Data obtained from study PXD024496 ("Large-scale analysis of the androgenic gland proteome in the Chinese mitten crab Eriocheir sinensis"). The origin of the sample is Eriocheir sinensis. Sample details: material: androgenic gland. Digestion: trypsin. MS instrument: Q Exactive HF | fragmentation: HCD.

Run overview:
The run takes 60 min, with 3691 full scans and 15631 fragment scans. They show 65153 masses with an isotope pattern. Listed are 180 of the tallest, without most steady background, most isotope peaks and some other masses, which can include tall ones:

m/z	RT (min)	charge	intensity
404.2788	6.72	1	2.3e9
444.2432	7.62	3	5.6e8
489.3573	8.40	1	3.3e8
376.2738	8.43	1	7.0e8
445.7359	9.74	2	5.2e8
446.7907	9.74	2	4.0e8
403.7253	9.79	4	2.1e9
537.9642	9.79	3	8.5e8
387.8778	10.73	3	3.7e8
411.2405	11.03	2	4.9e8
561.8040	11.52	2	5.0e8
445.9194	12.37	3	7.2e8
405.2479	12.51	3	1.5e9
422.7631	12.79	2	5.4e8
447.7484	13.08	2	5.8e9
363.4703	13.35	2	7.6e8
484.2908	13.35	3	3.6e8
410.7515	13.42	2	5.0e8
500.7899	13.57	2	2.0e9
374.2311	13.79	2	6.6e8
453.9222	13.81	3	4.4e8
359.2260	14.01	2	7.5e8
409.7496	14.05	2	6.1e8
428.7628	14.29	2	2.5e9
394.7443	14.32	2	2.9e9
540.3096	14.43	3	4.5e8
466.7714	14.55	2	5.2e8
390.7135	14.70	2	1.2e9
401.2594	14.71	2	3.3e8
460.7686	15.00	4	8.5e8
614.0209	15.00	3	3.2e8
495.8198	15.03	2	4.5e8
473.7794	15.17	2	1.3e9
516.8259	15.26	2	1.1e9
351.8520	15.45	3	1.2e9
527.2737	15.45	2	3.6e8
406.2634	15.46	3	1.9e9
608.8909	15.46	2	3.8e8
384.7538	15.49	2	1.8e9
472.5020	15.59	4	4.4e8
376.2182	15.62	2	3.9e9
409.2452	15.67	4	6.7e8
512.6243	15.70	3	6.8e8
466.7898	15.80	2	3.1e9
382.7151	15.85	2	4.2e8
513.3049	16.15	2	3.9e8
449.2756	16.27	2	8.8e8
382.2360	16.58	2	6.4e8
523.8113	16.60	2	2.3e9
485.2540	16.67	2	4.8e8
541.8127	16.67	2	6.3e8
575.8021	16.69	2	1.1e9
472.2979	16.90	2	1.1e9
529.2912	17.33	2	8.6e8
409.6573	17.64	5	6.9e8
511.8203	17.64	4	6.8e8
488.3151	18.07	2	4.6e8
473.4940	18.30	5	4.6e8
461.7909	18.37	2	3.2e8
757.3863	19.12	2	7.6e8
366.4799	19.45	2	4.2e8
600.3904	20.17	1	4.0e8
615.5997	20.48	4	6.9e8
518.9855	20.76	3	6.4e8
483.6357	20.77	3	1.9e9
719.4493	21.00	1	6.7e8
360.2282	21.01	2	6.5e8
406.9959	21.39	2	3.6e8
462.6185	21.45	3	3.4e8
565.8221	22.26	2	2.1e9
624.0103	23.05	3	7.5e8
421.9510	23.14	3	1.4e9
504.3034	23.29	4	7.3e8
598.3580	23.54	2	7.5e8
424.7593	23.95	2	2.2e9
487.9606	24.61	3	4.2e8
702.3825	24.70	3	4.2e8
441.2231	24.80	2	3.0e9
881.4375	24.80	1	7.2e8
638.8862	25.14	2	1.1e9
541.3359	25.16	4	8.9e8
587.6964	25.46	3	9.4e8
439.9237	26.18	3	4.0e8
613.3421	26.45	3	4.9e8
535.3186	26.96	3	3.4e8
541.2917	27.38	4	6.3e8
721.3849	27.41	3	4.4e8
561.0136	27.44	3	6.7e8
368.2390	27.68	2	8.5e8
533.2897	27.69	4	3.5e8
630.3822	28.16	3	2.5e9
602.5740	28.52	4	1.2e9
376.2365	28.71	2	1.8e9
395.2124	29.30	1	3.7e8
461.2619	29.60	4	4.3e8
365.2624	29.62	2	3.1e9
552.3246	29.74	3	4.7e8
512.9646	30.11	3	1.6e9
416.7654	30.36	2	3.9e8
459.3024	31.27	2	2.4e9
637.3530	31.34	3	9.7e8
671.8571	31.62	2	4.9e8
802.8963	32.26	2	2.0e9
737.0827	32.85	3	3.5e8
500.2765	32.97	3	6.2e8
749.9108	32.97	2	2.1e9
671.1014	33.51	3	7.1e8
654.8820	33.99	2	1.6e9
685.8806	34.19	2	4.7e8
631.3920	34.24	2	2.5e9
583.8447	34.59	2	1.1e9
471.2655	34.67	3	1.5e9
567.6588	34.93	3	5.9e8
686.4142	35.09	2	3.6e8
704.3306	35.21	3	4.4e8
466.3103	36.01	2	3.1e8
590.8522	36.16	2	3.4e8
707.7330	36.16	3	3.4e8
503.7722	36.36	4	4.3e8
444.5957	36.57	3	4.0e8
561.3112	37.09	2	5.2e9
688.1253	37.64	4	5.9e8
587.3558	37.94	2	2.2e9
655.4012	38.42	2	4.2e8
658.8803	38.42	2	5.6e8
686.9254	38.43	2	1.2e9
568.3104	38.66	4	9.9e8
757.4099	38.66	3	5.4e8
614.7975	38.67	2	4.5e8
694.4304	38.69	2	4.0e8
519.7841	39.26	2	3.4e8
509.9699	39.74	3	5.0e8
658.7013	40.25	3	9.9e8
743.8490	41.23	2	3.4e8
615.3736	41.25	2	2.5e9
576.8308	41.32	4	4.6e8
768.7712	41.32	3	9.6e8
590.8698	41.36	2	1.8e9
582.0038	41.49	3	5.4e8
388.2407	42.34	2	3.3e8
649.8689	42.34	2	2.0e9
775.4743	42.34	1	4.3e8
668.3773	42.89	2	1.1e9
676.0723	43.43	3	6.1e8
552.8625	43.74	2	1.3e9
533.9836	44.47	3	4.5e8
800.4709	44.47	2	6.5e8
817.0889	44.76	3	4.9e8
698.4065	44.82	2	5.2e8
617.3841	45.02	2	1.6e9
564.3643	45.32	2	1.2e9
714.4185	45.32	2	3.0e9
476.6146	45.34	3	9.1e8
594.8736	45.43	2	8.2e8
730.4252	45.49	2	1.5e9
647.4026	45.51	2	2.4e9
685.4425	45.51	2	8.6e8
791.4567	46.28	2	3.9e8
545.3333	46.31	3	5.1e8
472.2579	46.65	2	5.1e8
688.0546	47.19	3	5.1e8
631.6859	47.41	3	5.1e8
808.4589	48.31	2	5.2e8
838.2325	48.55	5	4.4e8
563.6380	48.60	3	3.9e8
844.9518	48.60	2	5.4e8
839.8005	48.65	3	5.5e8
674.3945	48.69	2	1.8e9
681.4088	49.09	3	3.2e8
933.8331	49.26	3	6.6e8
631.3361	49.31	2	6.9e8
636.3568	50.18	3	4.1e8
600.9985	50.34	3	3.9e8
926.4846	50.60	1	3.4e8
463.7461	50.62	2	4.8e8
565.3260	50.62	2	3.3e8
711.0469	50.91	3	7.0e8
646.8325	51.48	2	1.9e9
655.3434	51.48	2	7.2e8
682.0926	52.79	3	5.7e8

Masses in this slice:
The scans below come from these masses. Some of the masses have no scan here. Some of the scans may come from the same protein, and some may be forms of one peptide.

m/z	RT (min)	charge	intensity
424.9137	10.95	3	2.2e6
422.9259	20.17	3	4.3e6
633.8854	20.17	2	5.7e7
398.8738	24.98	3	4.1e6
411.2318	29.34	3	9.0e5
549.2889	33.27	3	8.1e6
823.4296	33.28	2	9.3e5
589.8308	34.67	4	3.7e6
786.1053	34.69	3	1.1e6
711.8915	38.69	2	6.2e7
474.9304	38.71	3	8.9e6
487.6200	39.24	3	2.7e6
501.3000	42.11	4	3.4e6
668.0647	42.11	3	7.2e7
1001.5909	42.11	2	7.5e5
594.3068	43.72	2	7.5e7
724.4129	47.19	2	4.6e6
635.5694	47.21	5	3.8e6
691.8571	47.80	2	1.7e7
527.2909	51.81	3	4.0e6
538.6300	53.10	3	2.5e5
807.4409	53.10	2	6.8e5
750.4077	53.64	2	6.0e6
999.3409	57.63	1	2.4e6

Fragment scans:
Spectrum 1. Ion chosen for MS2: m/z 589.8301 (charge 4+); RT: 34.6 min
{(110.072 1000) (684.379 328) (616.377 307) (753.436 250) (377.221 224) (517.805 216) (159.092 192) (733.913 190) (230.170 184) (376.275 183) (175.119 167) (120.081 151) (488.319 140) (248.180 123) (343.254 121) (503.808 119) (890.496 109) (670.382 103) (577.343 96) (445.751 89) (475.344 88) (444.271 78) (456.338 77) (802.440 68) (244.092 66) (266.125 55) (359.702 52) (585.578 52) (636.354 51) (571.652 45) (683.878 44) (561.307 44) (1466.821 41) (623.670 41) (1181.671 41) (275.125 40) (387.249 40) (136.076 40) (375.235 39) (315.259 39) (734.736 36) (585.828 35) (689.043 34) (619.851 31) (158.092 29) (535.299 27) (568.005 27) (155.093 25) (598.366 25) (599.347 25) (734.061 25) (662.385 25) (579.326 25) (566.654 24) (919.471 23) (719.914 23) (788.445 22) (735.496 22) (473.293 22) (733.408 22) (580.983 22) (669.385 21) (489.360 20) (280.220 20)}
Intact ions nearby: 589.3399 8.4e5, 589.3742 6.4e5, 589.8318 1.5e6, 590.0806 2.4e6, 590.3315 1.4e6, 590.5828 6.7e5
Sequence: [+229.1629]-K[+229.1629]GENFFWVHHQLTVR, almost certain, 99%
Assignments: y_1 175.119; y_3 375.235; y_4 488.319; y_5 616.377; y_6 753.436; y_6++ 377.221; y_7 890.496; y_7++ 445.751; b_3++ 387.249; b_4++ 444.271; b_5++ 517.805; b_6 1181.671; b_7++ 684.379; b_8 1466.821; b_8++ 733.913; b_9++ 802.440; b_9+++ 535.299; b_10+++ 580.983; b_11+++ 623.670; y_1-NH3 158.092; y_5-H2O 598.366; y_5-NH3 599.347; parent-NH3++++ 585.578; int. EN 244.092; int. HQ 266.125; int. HH 275.125; Imm-H 110.072; Imm-F 120.081; Imm-W 159.092; whole tag 230.170; parent-NH3++++ isotope 585.828

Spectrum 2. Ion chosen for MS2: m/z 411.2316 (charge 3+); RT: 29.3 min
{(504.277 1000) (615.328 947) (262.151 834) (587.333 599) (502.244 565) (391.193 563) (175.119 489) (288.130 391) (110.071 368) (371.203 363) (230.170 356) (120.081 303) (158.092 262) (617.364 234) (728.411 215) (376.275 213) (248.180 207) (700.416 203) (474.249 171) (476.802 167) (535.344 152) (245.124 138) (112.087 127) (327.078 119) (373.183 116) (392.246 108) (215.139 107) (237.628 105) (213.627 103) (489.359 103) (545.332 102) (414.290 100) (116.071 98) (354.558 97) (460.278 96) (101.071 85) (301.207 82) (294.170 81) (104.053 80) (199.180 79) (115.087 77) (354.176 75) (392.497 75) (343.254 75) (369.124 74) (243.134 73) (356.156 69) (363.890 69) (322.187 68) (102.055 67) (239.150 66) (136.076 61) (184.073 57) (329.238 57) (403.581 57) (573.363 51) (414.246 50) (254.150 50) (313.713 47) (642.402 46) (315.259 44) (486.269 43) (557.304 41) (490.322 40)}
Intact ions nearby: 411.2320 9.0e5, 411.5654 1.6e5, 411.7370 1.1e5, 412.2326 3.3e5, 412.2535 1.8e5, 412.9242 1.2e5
Sequence: VRDMLILESR, almost certain, 99%
Assignments: y_1 175.119; y_2 262.151; y_3 391.193; y_4 504.277; y_5 617.364; b_3 371.203; b_4 502.244; b_5 615.328; b_6 728.411; y_1-NH3 158.092; y_2-NH3 245.124; y_3-H2O 373.183; y_4-H2O 486.269; b_2-NH3 239.150; b_2-NH3++ 120.081; b_3-NH3 354.176; a_4 474.249; a_5 587.333; a_6 700.416; int. LE-CO 215.139; int. LE 243.134; Imm-E 102.055; Imm-M 104.053; Imm-R-NH3 112.087

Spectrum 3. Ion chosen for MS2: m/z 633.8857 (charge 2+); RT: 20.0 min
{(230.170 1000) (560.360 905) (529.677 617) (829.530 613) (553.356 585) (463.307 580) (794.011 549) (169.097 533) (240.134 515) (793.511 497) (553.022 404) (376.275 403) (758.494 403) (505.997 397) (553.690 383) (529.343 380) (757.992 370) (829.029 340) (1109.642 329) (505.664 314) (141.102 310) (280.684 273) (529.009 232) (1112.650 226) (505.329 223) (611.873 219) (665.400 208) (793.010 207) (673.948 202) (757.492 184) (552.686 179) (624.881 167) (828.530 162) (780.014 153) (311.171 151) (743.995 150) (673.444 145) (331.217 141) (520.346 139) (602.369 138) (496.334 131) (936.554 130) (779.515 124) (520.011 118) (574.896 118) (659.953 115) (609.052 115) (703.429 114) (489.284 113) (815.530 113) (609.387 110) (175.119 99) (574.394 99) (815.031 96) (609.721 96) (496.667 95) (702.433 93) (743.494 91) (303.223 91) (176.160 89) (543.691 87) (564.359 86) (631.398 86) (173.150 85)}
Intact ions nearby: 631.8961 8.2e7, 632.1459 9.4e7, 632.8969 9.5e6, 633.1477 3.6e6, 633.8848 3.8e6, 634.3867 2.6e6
Sequence: [+229.1629]-TGTITTSK[+229.1629], highly likely, 90%
Assignments: y_1 376.275; y_2 463.307; y_3 564.359; y_4 665.400; y_7 936.554; b_1 331.217; b_3 489.284; b_4 602.369; a_1 303.223; parent-H2O++ 624.881; whole tag 230.170

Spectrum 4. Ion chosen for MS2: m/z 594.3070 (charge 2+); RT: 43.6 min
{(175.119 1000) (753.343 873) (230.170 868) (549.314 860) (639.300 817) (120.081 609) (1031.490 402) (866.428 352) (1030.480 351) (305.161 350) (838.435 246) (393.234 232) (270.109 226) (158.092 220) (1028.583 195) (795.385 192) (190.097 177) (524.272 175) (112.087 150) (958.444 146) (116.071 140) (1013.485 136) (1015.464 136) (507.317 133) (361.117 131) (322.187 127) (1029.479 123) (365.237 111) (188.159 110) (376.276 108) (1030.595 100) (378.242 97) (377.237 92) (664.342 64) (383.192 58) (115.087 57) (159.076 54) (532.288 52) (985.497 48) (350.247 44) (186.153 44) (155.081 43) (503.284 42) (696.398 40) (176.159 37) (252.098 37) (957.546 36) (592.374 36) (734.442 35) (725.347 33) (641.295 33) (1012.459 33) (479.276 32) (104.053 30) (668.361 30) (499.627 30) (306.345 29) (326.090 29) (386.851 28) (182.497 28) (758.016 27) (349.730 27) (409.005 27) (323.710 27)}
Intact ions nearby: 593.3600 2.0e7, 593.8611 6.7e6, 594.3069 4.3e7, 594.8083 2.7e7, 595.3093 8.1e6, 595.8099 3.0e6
Sequence: [+229.1629]-YMDNIFR, highly likely, 95%
Assignments: y_1 175.119; y_2 322.187; y_4 549.314; y_5 664.342; y_6 795.385; b_1 393.234; b_2 524.272; b_3 639.300; b_4 753.343; b_5 866.428; y_1-NH3 158.092; y_2-NH3 305.161; y_4-NH3 532.288; a_1 365.237; a_4 725.347; a_5 838.435; int. MDN 361.117; Imm-M 104.053; Imm-R-NH3 112.087; Imm-F 120.081; whole tag 230.170

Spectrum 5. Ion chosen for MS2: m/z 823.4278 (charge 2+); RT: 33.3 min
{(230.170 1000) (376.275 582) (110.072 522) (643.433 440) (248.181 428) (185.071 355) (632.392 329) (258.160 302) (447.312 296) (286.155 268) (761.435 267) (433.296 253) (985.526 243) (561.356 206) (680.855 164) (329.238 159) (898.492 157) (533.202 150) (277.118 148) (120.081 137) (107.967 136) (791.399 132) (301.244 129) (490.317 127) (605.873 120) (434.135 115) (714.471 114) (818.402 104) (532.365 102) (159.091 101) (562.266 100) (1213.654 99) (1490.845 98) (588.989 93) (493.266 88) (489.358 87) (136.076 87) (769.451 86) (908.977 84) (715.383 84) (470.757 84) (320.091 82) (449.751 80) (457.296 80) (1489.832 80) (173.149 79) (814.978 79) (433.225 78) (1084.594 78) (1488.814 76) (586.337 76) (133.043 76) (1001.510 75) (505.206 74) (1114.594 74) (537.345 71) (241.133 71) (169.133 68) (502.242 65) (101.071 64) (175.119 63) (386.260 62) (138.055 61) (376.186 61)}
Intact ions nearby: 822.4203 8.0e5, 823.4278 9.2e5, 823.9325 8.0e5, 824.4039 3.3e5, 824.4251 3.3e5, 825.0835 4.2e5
Sequence: WVFEVSHEAANK[+229.1629], almost certain, 99%
Assignments: y_1 376.275; y_2 490.317; y_3 561.356; y_4 632.392; y_5 761.435; y_6 898.492; y_6++ 449.751; y_7 985.526; y_7++ 493.266; y_8 1084.594; y_10++ 680.855; b_2 286.155; b_3 433.225; b_4 562.266; a_2 258.160; int. VFE 376.186; Imm-H 110.072; Imm-F 120.081; Imm-W 159.091; whole tag 230.170

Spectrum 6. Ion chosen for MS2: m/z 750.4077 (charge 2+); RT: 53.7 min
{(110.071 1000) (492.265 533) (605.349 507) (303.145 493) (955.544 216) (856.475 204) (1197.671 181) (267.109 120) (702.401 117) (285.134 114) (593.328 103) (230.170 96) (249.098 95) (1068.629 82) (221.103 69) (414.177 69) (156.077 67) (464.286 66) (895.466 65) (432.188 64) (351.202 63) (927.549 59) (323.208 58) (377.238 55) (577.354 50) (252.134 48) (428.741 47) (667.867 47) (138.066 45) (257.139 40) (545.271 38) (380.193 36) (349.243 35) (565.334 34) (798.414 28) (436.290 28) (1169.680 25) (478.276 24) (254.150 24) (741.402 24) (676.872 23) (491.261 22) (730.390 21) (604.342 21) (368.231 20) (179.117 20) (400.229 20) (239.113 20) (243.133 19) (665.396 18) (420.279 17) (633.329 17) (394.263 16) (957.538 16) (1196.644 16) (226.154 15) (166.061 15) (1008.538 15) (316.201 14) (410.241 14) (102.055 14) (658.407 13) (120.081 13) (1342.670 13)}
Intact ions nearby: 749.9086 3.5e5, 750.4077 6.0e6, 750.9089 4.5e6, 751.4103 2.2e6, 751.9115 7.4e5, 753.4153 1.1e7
Sequence: [+229.1629]-FDLPPGVLEHF, almost certain, 99%
Assignments: y_2 303.145; y_3 432.188; y_4 545.271; y_7 798.414; y_8 895.466; b_1 377.238; b_2 492.265; b_3 605.349; b_4 702.401; b_6 856.475; b_7 955.544; b_8 1068.629; b_9 1197.671; b_10++ 667.867; y_2-H2O 285.134; y_3-H2O 414.177; a_1 349.243; a_3 577.354; a_7 927.549; a_9 1169.680; parent-H2O++ 741.402; int. EH-CO 239.113; int. LE 243.133; int. EH-H2O 249.098; int. PPG 252.134; int. PGV 254.150; int. EH 267.109; int. PPGV 351.202; int. LEH 380.193; int. PPGVL 464.286; int. PPGVLE 593.328; Imm-E 102.055; Imm-H 110.071; Imm-F 120.081; whole tag 230.170

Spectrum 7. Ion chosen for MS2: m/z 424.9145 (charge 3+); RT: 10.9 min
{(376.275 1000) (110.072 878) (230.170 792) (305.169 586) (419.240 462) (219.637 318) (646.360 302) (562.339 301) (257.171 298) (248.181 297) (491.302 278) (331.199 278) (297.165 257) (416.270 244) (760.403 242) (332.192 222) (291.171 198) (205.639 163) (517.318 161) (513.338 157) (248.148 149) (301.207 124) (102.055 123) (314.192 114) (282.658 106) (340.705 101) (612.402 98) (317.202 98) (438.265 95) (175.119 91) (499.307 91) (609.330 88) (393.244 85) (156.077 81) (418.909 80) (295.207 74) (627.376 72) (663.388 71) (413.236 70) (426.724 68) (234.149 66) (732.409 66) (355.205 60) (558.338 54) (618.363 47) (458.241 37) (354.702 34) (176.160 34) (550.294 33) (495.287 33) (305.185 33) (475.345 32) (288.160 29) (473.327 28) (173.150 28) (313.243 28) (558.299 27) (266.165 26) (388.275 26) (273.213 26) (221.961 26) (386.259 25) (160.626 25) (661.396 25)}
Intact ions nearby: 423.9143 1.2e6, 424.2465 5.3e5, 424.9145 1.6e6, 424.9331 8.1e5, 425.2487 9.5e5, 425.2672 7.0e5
Sequence: [+229.1629]-AHGNVADK[+229.1629] at M+3, highly likely, 90%
Assignments: y_1 376.275; y_2 491.302; y_3 562.339; b_1 301.207; b_2 438.265; b_2++ 219.637; b_3 495.287; b_3++ 248.148; b_4 609.330; b_4++ 305.169; b_5++ 354.702; a_1 273.213; Imm-H 110.072; whole tag 230.170; b_5++ isotope 355.205

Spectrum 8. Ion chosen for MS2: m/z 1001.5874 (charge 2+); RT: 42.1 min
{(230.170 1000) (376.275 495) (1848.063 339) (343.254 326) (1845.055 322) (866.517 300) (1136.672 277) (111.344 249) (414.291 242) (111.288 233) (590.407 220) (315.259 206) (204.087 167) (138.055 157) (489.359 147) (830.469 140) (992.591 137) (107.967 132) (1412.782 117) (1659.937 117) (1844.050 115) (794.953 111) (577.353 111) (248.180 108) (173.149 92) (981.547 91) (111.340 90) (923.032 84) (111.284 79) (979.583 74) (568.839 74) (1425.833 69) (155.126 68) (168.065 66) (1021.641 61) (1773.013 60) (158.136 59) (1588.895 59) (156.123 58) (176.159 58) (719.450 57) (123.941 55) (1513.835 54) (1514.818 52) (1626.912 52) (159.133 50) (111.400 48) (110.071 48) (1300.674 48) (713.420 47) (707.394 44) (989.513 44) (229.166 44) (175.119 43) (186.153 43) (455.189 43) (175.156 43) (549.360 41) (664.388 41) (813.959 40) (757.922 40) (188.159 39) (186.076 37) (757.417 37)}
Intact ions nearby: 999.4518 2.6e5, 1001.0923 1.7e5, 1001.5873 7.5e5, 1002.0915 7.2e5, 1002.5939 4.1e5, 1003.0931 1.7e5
Sequence: [+229.1629]-IAYSK[+229.1629]DFETLK[+229.1629], highly likely, 90%
Assignments: y_1 376.275; y_2 489.359; y_3 590.407; y_4 719.450; y_5 866.517; y_6 981.547; y_8 1425.833; y_8++ 713.420; y_9 1588.895; y_9++ 794.953; y_10 1659.937; y_10++ 830.469; b_1 343.254; b_2 414.291; b_3 577.353; b_4 664.388; b_5 1021.641; b_6 1136.672; b_6++ 568.839; b_8 1412.782; b_9 1513.835; b_9++ 757.417; b_10 1626.912; b_10++ 813.959; a_1 315.259; a_3 549.360; parent-H2O++ 992.591; int. SK[+229.1629]DF 707.394; whole tag 230.170; b_9++ isotope 757.922

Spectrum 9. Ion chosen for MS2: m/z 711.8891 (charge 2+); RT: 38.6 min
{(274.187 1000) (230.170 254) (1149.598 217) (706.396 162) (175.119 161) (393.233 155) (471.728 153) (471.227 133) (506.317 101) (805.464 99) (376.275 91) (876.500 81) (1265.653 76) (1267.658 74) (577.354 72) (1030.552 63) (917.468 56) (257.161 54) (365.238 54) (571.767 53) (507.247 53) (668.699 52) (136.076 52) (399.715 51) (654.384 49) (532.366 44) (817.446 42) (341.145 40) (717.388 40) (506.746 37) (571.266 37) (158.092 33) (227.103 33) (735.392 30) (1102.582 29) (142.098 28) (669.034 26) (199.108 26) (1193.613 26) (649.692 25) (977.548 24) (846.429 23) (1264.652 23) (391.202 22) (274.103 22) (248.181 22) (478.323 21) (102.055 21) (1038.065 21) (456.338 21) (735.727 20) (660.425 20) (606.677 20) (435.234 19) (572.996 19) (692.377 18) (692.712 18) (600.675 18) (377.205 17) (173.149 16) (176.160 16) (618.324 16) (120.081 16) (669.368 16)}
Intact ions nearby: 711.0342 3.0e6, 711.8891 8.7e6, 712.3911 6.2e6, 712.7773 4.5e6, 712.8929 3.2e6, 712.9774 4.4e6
Sequence: [+229.1629]-YLAEVATGDVR, almost certain, 99%
Assignments: y_1 175.119; y_2 274.187; y_6 618.324; y_7 717.388; y_8 846.429; y_9 917.468; y_10 1030.552; b_1 393.233; b_2 506.317; b_3 577.354; b_4 706.396; b_5 805.464; b_6 876.500; b_7 977.548; b_9 1149.598; y_1-NH3 158.092; y_2-NH3 257.161; a_1 365.238; a_2 478.323; int. TGD 274.103; Imm-E 102.055; Imm-Y 136.076; whole tag 230.170

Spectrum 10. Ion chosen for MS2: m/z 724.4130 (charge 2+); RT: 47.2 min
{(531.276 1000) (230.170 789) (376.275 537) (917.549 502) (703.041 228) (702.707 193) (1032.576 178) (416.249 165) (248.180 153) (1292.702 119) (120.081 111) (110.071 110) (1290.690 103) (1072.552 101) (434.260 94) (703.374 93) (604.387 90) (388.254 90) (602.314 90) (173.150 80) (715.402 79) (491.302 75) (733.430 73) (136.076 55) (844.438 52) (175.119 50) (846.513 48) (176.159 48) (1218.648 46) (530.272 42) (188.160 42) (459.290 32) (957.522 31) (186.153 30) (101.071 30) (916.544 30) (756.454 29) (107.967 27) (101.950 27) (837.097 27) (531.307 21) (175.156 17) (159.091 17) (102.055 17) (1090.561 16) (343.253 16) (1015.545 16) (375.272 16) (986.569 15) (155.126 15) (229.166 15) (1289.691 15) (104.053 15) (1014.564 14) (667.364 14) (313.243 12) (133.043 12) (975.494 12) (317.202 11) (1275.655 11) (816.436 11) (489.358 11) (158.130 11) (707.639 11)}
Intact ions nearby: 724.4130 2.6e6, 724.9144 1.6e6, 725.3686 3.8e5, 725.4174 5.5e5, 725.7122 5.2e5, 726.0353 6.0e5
Sequence: [+229.1629]-WN[+0.9840]AIELDK[+229.1629], almost certain, 99%
Assignments: y_1 376.275; y_2 491.302; y_3 604.387; y_4 733.430; y_5 846.513; y_6 917.549; y_7 1032.576; b_1 416.249; b_2 531.276; b_3 602.314; b_4 715.402; b_5 844.438; b_6 957.522; b_7 1072.552; y_7-H2O 1014.564; y_7-NH3 1015.545; a_1 388.254; Imm-E 102.055; Imm-W 159.091; whole tag 230.170

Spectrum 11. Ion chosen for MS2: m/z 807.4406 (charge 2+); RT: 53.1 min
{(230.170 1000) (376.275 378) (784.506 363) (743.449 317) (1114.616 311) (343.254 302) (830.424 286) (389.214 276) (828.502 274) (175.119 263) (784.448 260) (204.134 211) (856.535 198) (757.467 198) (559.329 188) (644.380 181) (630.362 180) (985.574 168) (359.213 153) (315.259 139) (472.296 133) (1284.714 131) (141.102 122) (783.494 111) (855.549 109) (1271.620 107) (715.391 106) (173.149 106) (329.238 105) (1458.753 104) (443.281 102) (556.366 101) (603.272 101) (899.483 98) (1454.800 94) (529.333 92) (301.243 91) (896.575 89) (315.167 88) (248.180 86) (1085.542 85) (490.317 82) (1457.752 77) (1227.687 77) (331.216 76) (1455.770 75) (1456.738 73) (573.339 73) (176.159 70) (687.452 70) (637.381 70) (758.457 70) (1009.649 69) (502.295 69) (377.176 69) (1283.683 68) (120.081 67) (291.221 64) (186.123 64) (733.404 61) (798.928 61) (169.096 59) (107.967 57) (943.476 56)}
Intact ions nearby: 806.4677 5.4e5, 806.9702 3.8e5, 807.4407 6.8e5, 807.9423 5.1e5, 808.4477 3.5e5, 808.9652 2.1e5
Sequence: [+229.1629]-LWGEN[+0.9840]FFNK[+229.1629], almost certain, 99%
Assignments: y_1 376.275; y_2 490.317; y_3 637.381; y_4 784.448; y_5 899.483; y_7 1085.542; y_8 1271.620; b_1 343.254; b_2 529.333; b_4 715.391; b_5 830.424; a_1 315.259; parent-NH3++ 798.928; Imm-F 120.081; whole tag 230.170

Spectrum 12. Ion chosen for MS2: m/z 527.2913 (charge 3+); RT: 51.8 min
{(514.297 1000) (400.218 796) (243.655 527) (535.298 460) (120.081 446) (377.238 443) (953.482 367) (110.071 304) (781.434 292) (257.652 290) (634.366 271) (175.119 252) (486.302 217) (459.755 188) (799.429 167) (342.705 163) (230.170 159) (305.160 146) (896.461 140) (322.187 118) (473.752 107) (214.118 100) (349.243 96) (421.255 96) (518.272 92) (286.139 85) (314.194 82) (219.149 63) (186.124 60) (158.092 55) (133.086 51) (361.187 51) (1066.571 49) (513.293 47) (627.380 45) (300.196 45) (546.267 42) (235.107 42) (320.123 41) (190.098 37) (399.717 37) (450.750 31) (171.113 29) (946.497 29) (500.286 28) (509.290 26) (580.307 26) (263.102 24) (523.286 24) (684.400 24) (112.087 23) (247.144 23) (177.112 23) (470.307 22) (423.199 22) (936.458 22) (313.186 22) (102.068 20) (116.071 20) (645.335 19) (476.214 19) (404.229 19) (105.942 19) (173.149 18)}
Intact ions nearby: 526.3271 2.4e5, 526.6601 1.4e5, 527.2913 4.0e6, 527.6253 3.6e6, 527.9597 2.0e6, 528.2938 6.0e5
Sequence: [+229.1629]-FHLGDFVNVFR, almost certain, 99%
Assignments: y_1 175.119; y_2 322.187; y_3 421.255; y_4 535.298; y_5 634.366; y_6 781.434; y_7 896.461; y_8 953.482; y_9 1066.571; b_1 377.238; b_2 514.297; b_2++ 257.652; b_3 627.380; b_3++ 314.194; b_4 684.400; b_4++ 342.705; b_5 799.429; b_5++ 400.218; b_6 946.497; b_6++ 473.752; b_7++ 523.286; b_8++ 580.307; y_1-NH3 158.092; y_2-NH3 305.160; y_3-NH3 404.229; y_4-NH3 518.272; y_8-NH3 936.458; a_1 349.243; a_2 486.302; int. LG 171.113; int. VN-CO 186.124; int. VN 214.118; int. FV-CO 219.149; int. DF-CO 235.107; int. FV 247.144; int. DF 263.102; int. LGD 286.139; int. VNV 313.186; int. GDF 320.123; int. FVN 361.187; int. HLGD 423.199; int. DFVN 476.214; Imm-H 110.071; Imm-R-NH3 112.087; Imm-F 120.081; whole tag 230.170

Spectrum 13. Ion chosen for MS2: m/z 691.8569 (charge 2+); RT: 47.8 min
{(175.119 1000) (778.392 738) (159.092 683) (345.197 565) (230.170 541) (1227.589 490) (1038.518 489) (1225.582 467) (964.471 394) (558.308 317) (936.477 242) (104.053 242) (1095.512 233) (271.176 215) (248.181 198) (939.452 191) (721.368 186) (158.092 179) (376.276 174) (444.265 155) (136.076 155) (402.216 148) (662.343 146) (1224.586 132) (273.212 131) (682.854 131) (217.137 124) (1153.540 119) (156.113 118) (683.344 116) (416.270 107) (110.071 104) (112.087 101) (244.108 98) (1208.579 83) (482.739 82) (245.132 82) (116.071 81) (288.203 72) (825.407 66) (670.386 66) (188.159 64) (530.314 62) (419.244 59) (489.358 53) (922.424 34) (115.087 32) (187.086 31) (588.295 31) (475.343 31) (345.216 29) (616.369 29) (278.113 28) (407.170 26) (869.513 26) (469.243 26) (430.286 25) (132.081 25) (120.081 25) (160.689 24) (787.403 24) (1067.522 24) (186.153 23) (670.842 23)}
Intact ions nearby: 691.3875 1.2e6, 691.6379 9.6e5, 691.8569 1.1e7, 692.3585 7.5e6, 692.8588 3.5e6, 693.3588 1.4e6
Sequence: [+229.1629]-DVNYGWMLR, almost certain, 99%
Assignments: y_1 175.119; y_2 288.203; y_3 419.244; y_5 662.343; y_6 825.407; y_7 939.452; y_8 1038.518; b_1 345.197; b_2 444.265; b_3 558.308; b_4 721.368; b_5 778.392; b_6 964.471; b_7 1095.512; y_1-NH3 158.092; y_2-NH3 271.176; y_3-NH3 402.216; y_4-NH3 588.295; y_7-NH3 922.424; a_2 416.270; a_3 530.314; a_6 936.477; a_7 1067.522; parent-H2O++ 682.854; parent-NH3++ 683.344; int. ML-CO 217.137; int. GW 244.108; int. ML 245.132; int. NY 278.113; int. YGW 407.170; Imm-M 104.053; Imm-R-NH3 112.087; Imm-Y 136.076; Imm-W 159.092; whole tag 230.170

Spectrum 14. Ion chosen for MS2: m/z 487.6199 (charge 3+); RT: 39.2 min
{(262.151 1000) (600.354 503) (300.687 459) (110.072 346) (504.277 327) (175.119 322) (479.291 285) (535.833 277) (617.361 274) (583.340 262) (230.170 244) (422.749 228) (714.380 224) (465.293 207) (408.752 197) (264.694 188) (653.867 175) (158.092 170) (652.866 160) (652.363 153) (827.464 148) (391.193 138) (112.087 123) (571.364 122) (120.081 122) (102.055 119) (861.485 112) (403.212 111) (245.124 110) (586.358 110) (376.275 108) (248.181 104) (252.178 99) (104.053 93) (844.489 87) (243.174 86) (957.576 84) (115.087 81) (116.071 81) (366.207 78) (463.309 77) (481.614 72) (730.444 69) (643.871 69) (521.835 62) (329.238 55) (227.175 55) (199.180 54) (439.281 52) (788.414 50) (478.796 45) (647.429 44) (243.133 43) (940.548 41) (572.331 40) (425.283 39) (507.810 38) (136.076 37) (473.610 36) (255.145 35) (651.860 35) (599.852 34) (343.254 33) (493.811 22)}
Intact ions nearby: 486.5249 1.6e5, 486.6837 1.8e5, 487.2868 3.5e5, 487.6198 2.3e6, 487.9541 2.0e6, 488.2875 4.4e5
Relative to scan 2, the neutral mass is about 229.16 Da heavier. Shared peaks include scan 2's y_1, y_2, y_3, y_4 and y_5. Moved by the same mass: scan 2's b_5 to 844.489, b_6 to 957.576.
Sequence: [+229.1629]-VRDMLILESR, almost certain, 99%
Assignments: y_1 175.119; y_2 262.151; y_3 391.193; y_4 504.277; y_5 617.361; y_6 730.444; y_7 861.485; b_1 329.238; b_2++ 243.174; b_3++ 300.687; b_4++ 366.207; b_5 844.489; b_5++ 422.749; b_6 957.576; b_6++ 479.291; b_7++ 535.833; b_8++ 600.354; b_9++ 643.871; y_1-NH3 158.092; y_2-NH3 245.124; b_3-NH3 583.340; b_4-NH3 714.380; b_5-NH3 827.464; b_6-NH3 940.548; parent-H2O+++ 481.614; int. LI-CO 199.180; int. LI 227.175; int. LE 243.133; Imm-E 102.055; Imm-M 104.053; Imm-R-NH3 112.087; whole tag 230.170

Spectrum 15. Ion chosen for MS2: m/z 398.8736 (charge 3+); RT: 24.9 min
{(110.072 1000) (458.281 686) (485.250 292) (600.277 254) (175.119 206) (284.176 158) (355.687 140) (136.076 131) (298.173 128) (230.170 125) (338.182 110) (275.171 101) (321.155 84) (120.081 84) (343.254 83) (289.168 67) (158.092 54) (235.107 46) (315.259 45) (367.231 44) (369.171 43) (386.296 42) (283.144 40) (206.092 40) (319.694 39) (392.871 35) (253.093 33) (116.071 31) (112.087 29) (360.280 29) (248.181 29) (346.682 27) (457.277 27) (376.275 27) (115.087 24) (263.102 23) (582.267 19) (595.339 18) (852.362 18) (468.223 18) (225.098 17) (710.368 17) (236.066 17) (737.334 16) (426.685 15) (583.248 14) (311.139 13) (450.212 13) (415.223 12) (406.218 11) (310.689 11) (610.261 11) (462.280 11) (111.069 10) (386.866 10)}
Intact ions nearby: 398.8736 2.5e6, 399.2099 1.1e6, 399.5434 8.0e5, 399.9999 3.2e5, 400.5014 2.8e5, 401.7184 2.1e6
Sequence: [+229.1629]-IDHDFYR, highly likely, 95%
Assignments: y_1 175.119; y_2 338.182; y_3 485.250; y_4 600.277; y_5 737.334; y_5++ 369.171; y_6 852.362; y_6++ 426.685; b_1 343.254; b_2 458.281; b_3 595.339; b_3++ 298.173; b_4 710.368; b_4++ 355.687; y_1-NH3 158.092; y_2-NH3 321.155; y_3-NH3 468.223; y_4-H2O 582.267; y_4-NH3 583.248; b_3-H2O++ 289.168; b_4-H2O++ 346.682; a_1 315.259; parent-H2O+++ 392.871; int. DH-CO 225.098; int. DF-CO 235.107; int. DH 253.093; int. DF 263.102; int. FY-CO 283.144; int. FY 311.139; Imm-H 110.072; Imm-R-NH3 112.087; Imm-F 120.081; Imm-Y 136.076; whole tag 230.170

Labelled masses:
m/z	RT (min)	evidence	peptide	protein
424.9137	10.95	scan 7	[+229.1629]-AHGNVADK[+229.1629] at M+3	DDB1
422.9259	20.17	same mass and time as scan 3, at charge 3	[+229.1629]-TGTITTSK[+229.1629]	EF2
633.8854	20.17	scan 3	[+229.1629]-TGTITTSK[+229.1629]	EF2
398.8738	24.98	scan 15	[+229.1629]-IDHDFYR	DDB1
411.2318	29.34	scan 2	VRDMLILESR	Hemocyanin subunit 6 (K4EJG5)
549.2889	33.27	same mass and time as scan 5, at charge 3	WVFEVSHEAANK[+229.1629]	Glycogen [starch] synthase (A0A6S4HKC6)
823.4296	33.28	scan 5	WVFEVSHEAANK[+229.1629]	Glycogen [starch] synthase (A0A6S4HKC6)
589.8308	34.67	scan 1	[+229.1629]-K[+229.1629]GENFFWVHHQLTVR	Hemocyanin subunit 6 (K4EJG5)
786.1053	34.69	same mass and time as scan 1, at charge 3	[+229.1629]-K[+229.1629]GENFFWVHHQLTVR	Hemocyanin subunit 6 (K4EJG5)
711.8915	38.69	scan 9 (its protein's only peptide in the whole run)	[+229.1629]-YLAEVATGDVR	14-3-3 protein zeta (K7P5U0) (rests on one peptide)
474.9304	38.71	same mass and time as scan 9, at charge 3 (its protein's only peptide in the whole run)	[+229.1629]-YLAEVATGDVR	14-3-3 protein zeta (K7P5U0) (rests on one peptide)
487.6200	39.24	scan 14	[+229.1629]-VRDMLILESR	Hemocyanin subunit 6 (K4EJG5)
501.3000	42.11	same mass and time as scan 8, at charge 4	[+229.1629]-IAYSK[+229.1629]DFETLK[+229.1629]	Glutathione S-transferase class-mu 26 kDa isozyme (P08515)
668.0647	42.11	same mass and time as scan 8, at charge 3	[+229.1629]-IAYSK[+229.1629]DFETLK[+229.1629]	Glutathione S-transferase class-mu 26 kDa isozyme (P08515)
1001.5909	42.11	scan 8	[+229.1629]-IAYSK[+229.1629]DFETLK[+229.1629]	Glutathione S-transferase class-mu 26 kDa isozyme (P08515)
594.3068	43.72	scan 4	[+229.1629]-YMDNIFR	Hemocyanin subunit 6 (K4EJG5)
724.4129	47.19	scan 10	[+229.1629]-WN[+0.9840]AIELDK[+229.1629]	Hemocyanin subunit 6 (K4EJG5)
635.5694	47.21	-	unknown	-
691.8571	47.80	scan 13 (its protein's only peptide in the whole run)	[+229.1629]-DVNYGWMLR	CYTB (rests on one peptide)
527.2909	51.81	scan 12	[+229.1629]-FHLGDFVNVFR	DDB1
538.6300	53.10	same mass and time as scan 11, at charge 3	[+229.1629]-LWGEN[+0.9840]FFNK[+229.1629]	EF2
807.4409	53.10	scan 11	[+229.1629]-LWGEN[+0.9840]FFNK[+229.1629]	EF2
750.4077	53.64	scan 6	[+229.1629]-FDLPPGVLEHF	Hemocyanin subunit 6 (K4EJG5)
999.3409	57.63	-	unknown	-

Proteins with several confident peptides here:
- Scans 1, 2, 4, 6, 10 and 14: 5 peptides of Hemocyanin subunit 6 (K4EJG5, Eriocheir sinensis). These scans cover residues 251-265, 321-330, 396-406, 421-427 and 535-542 of its 688 residues.
- Scans 3 and 11: 2 peptides of Elongation factor 2 (EF2, I0CF14, Eriocheir sinensis). These scans cover residues 250-258 and 468-475 of its 846 residues.
- Scans 7, 12 and 15: 3 peptides of DNA damage-binding protein 1 (DDB1, A0A1L5YR24, Eriocheir sinensis). These scans cover residues 107-114, 995-1005 and 1065-1071 of its 1137 residues.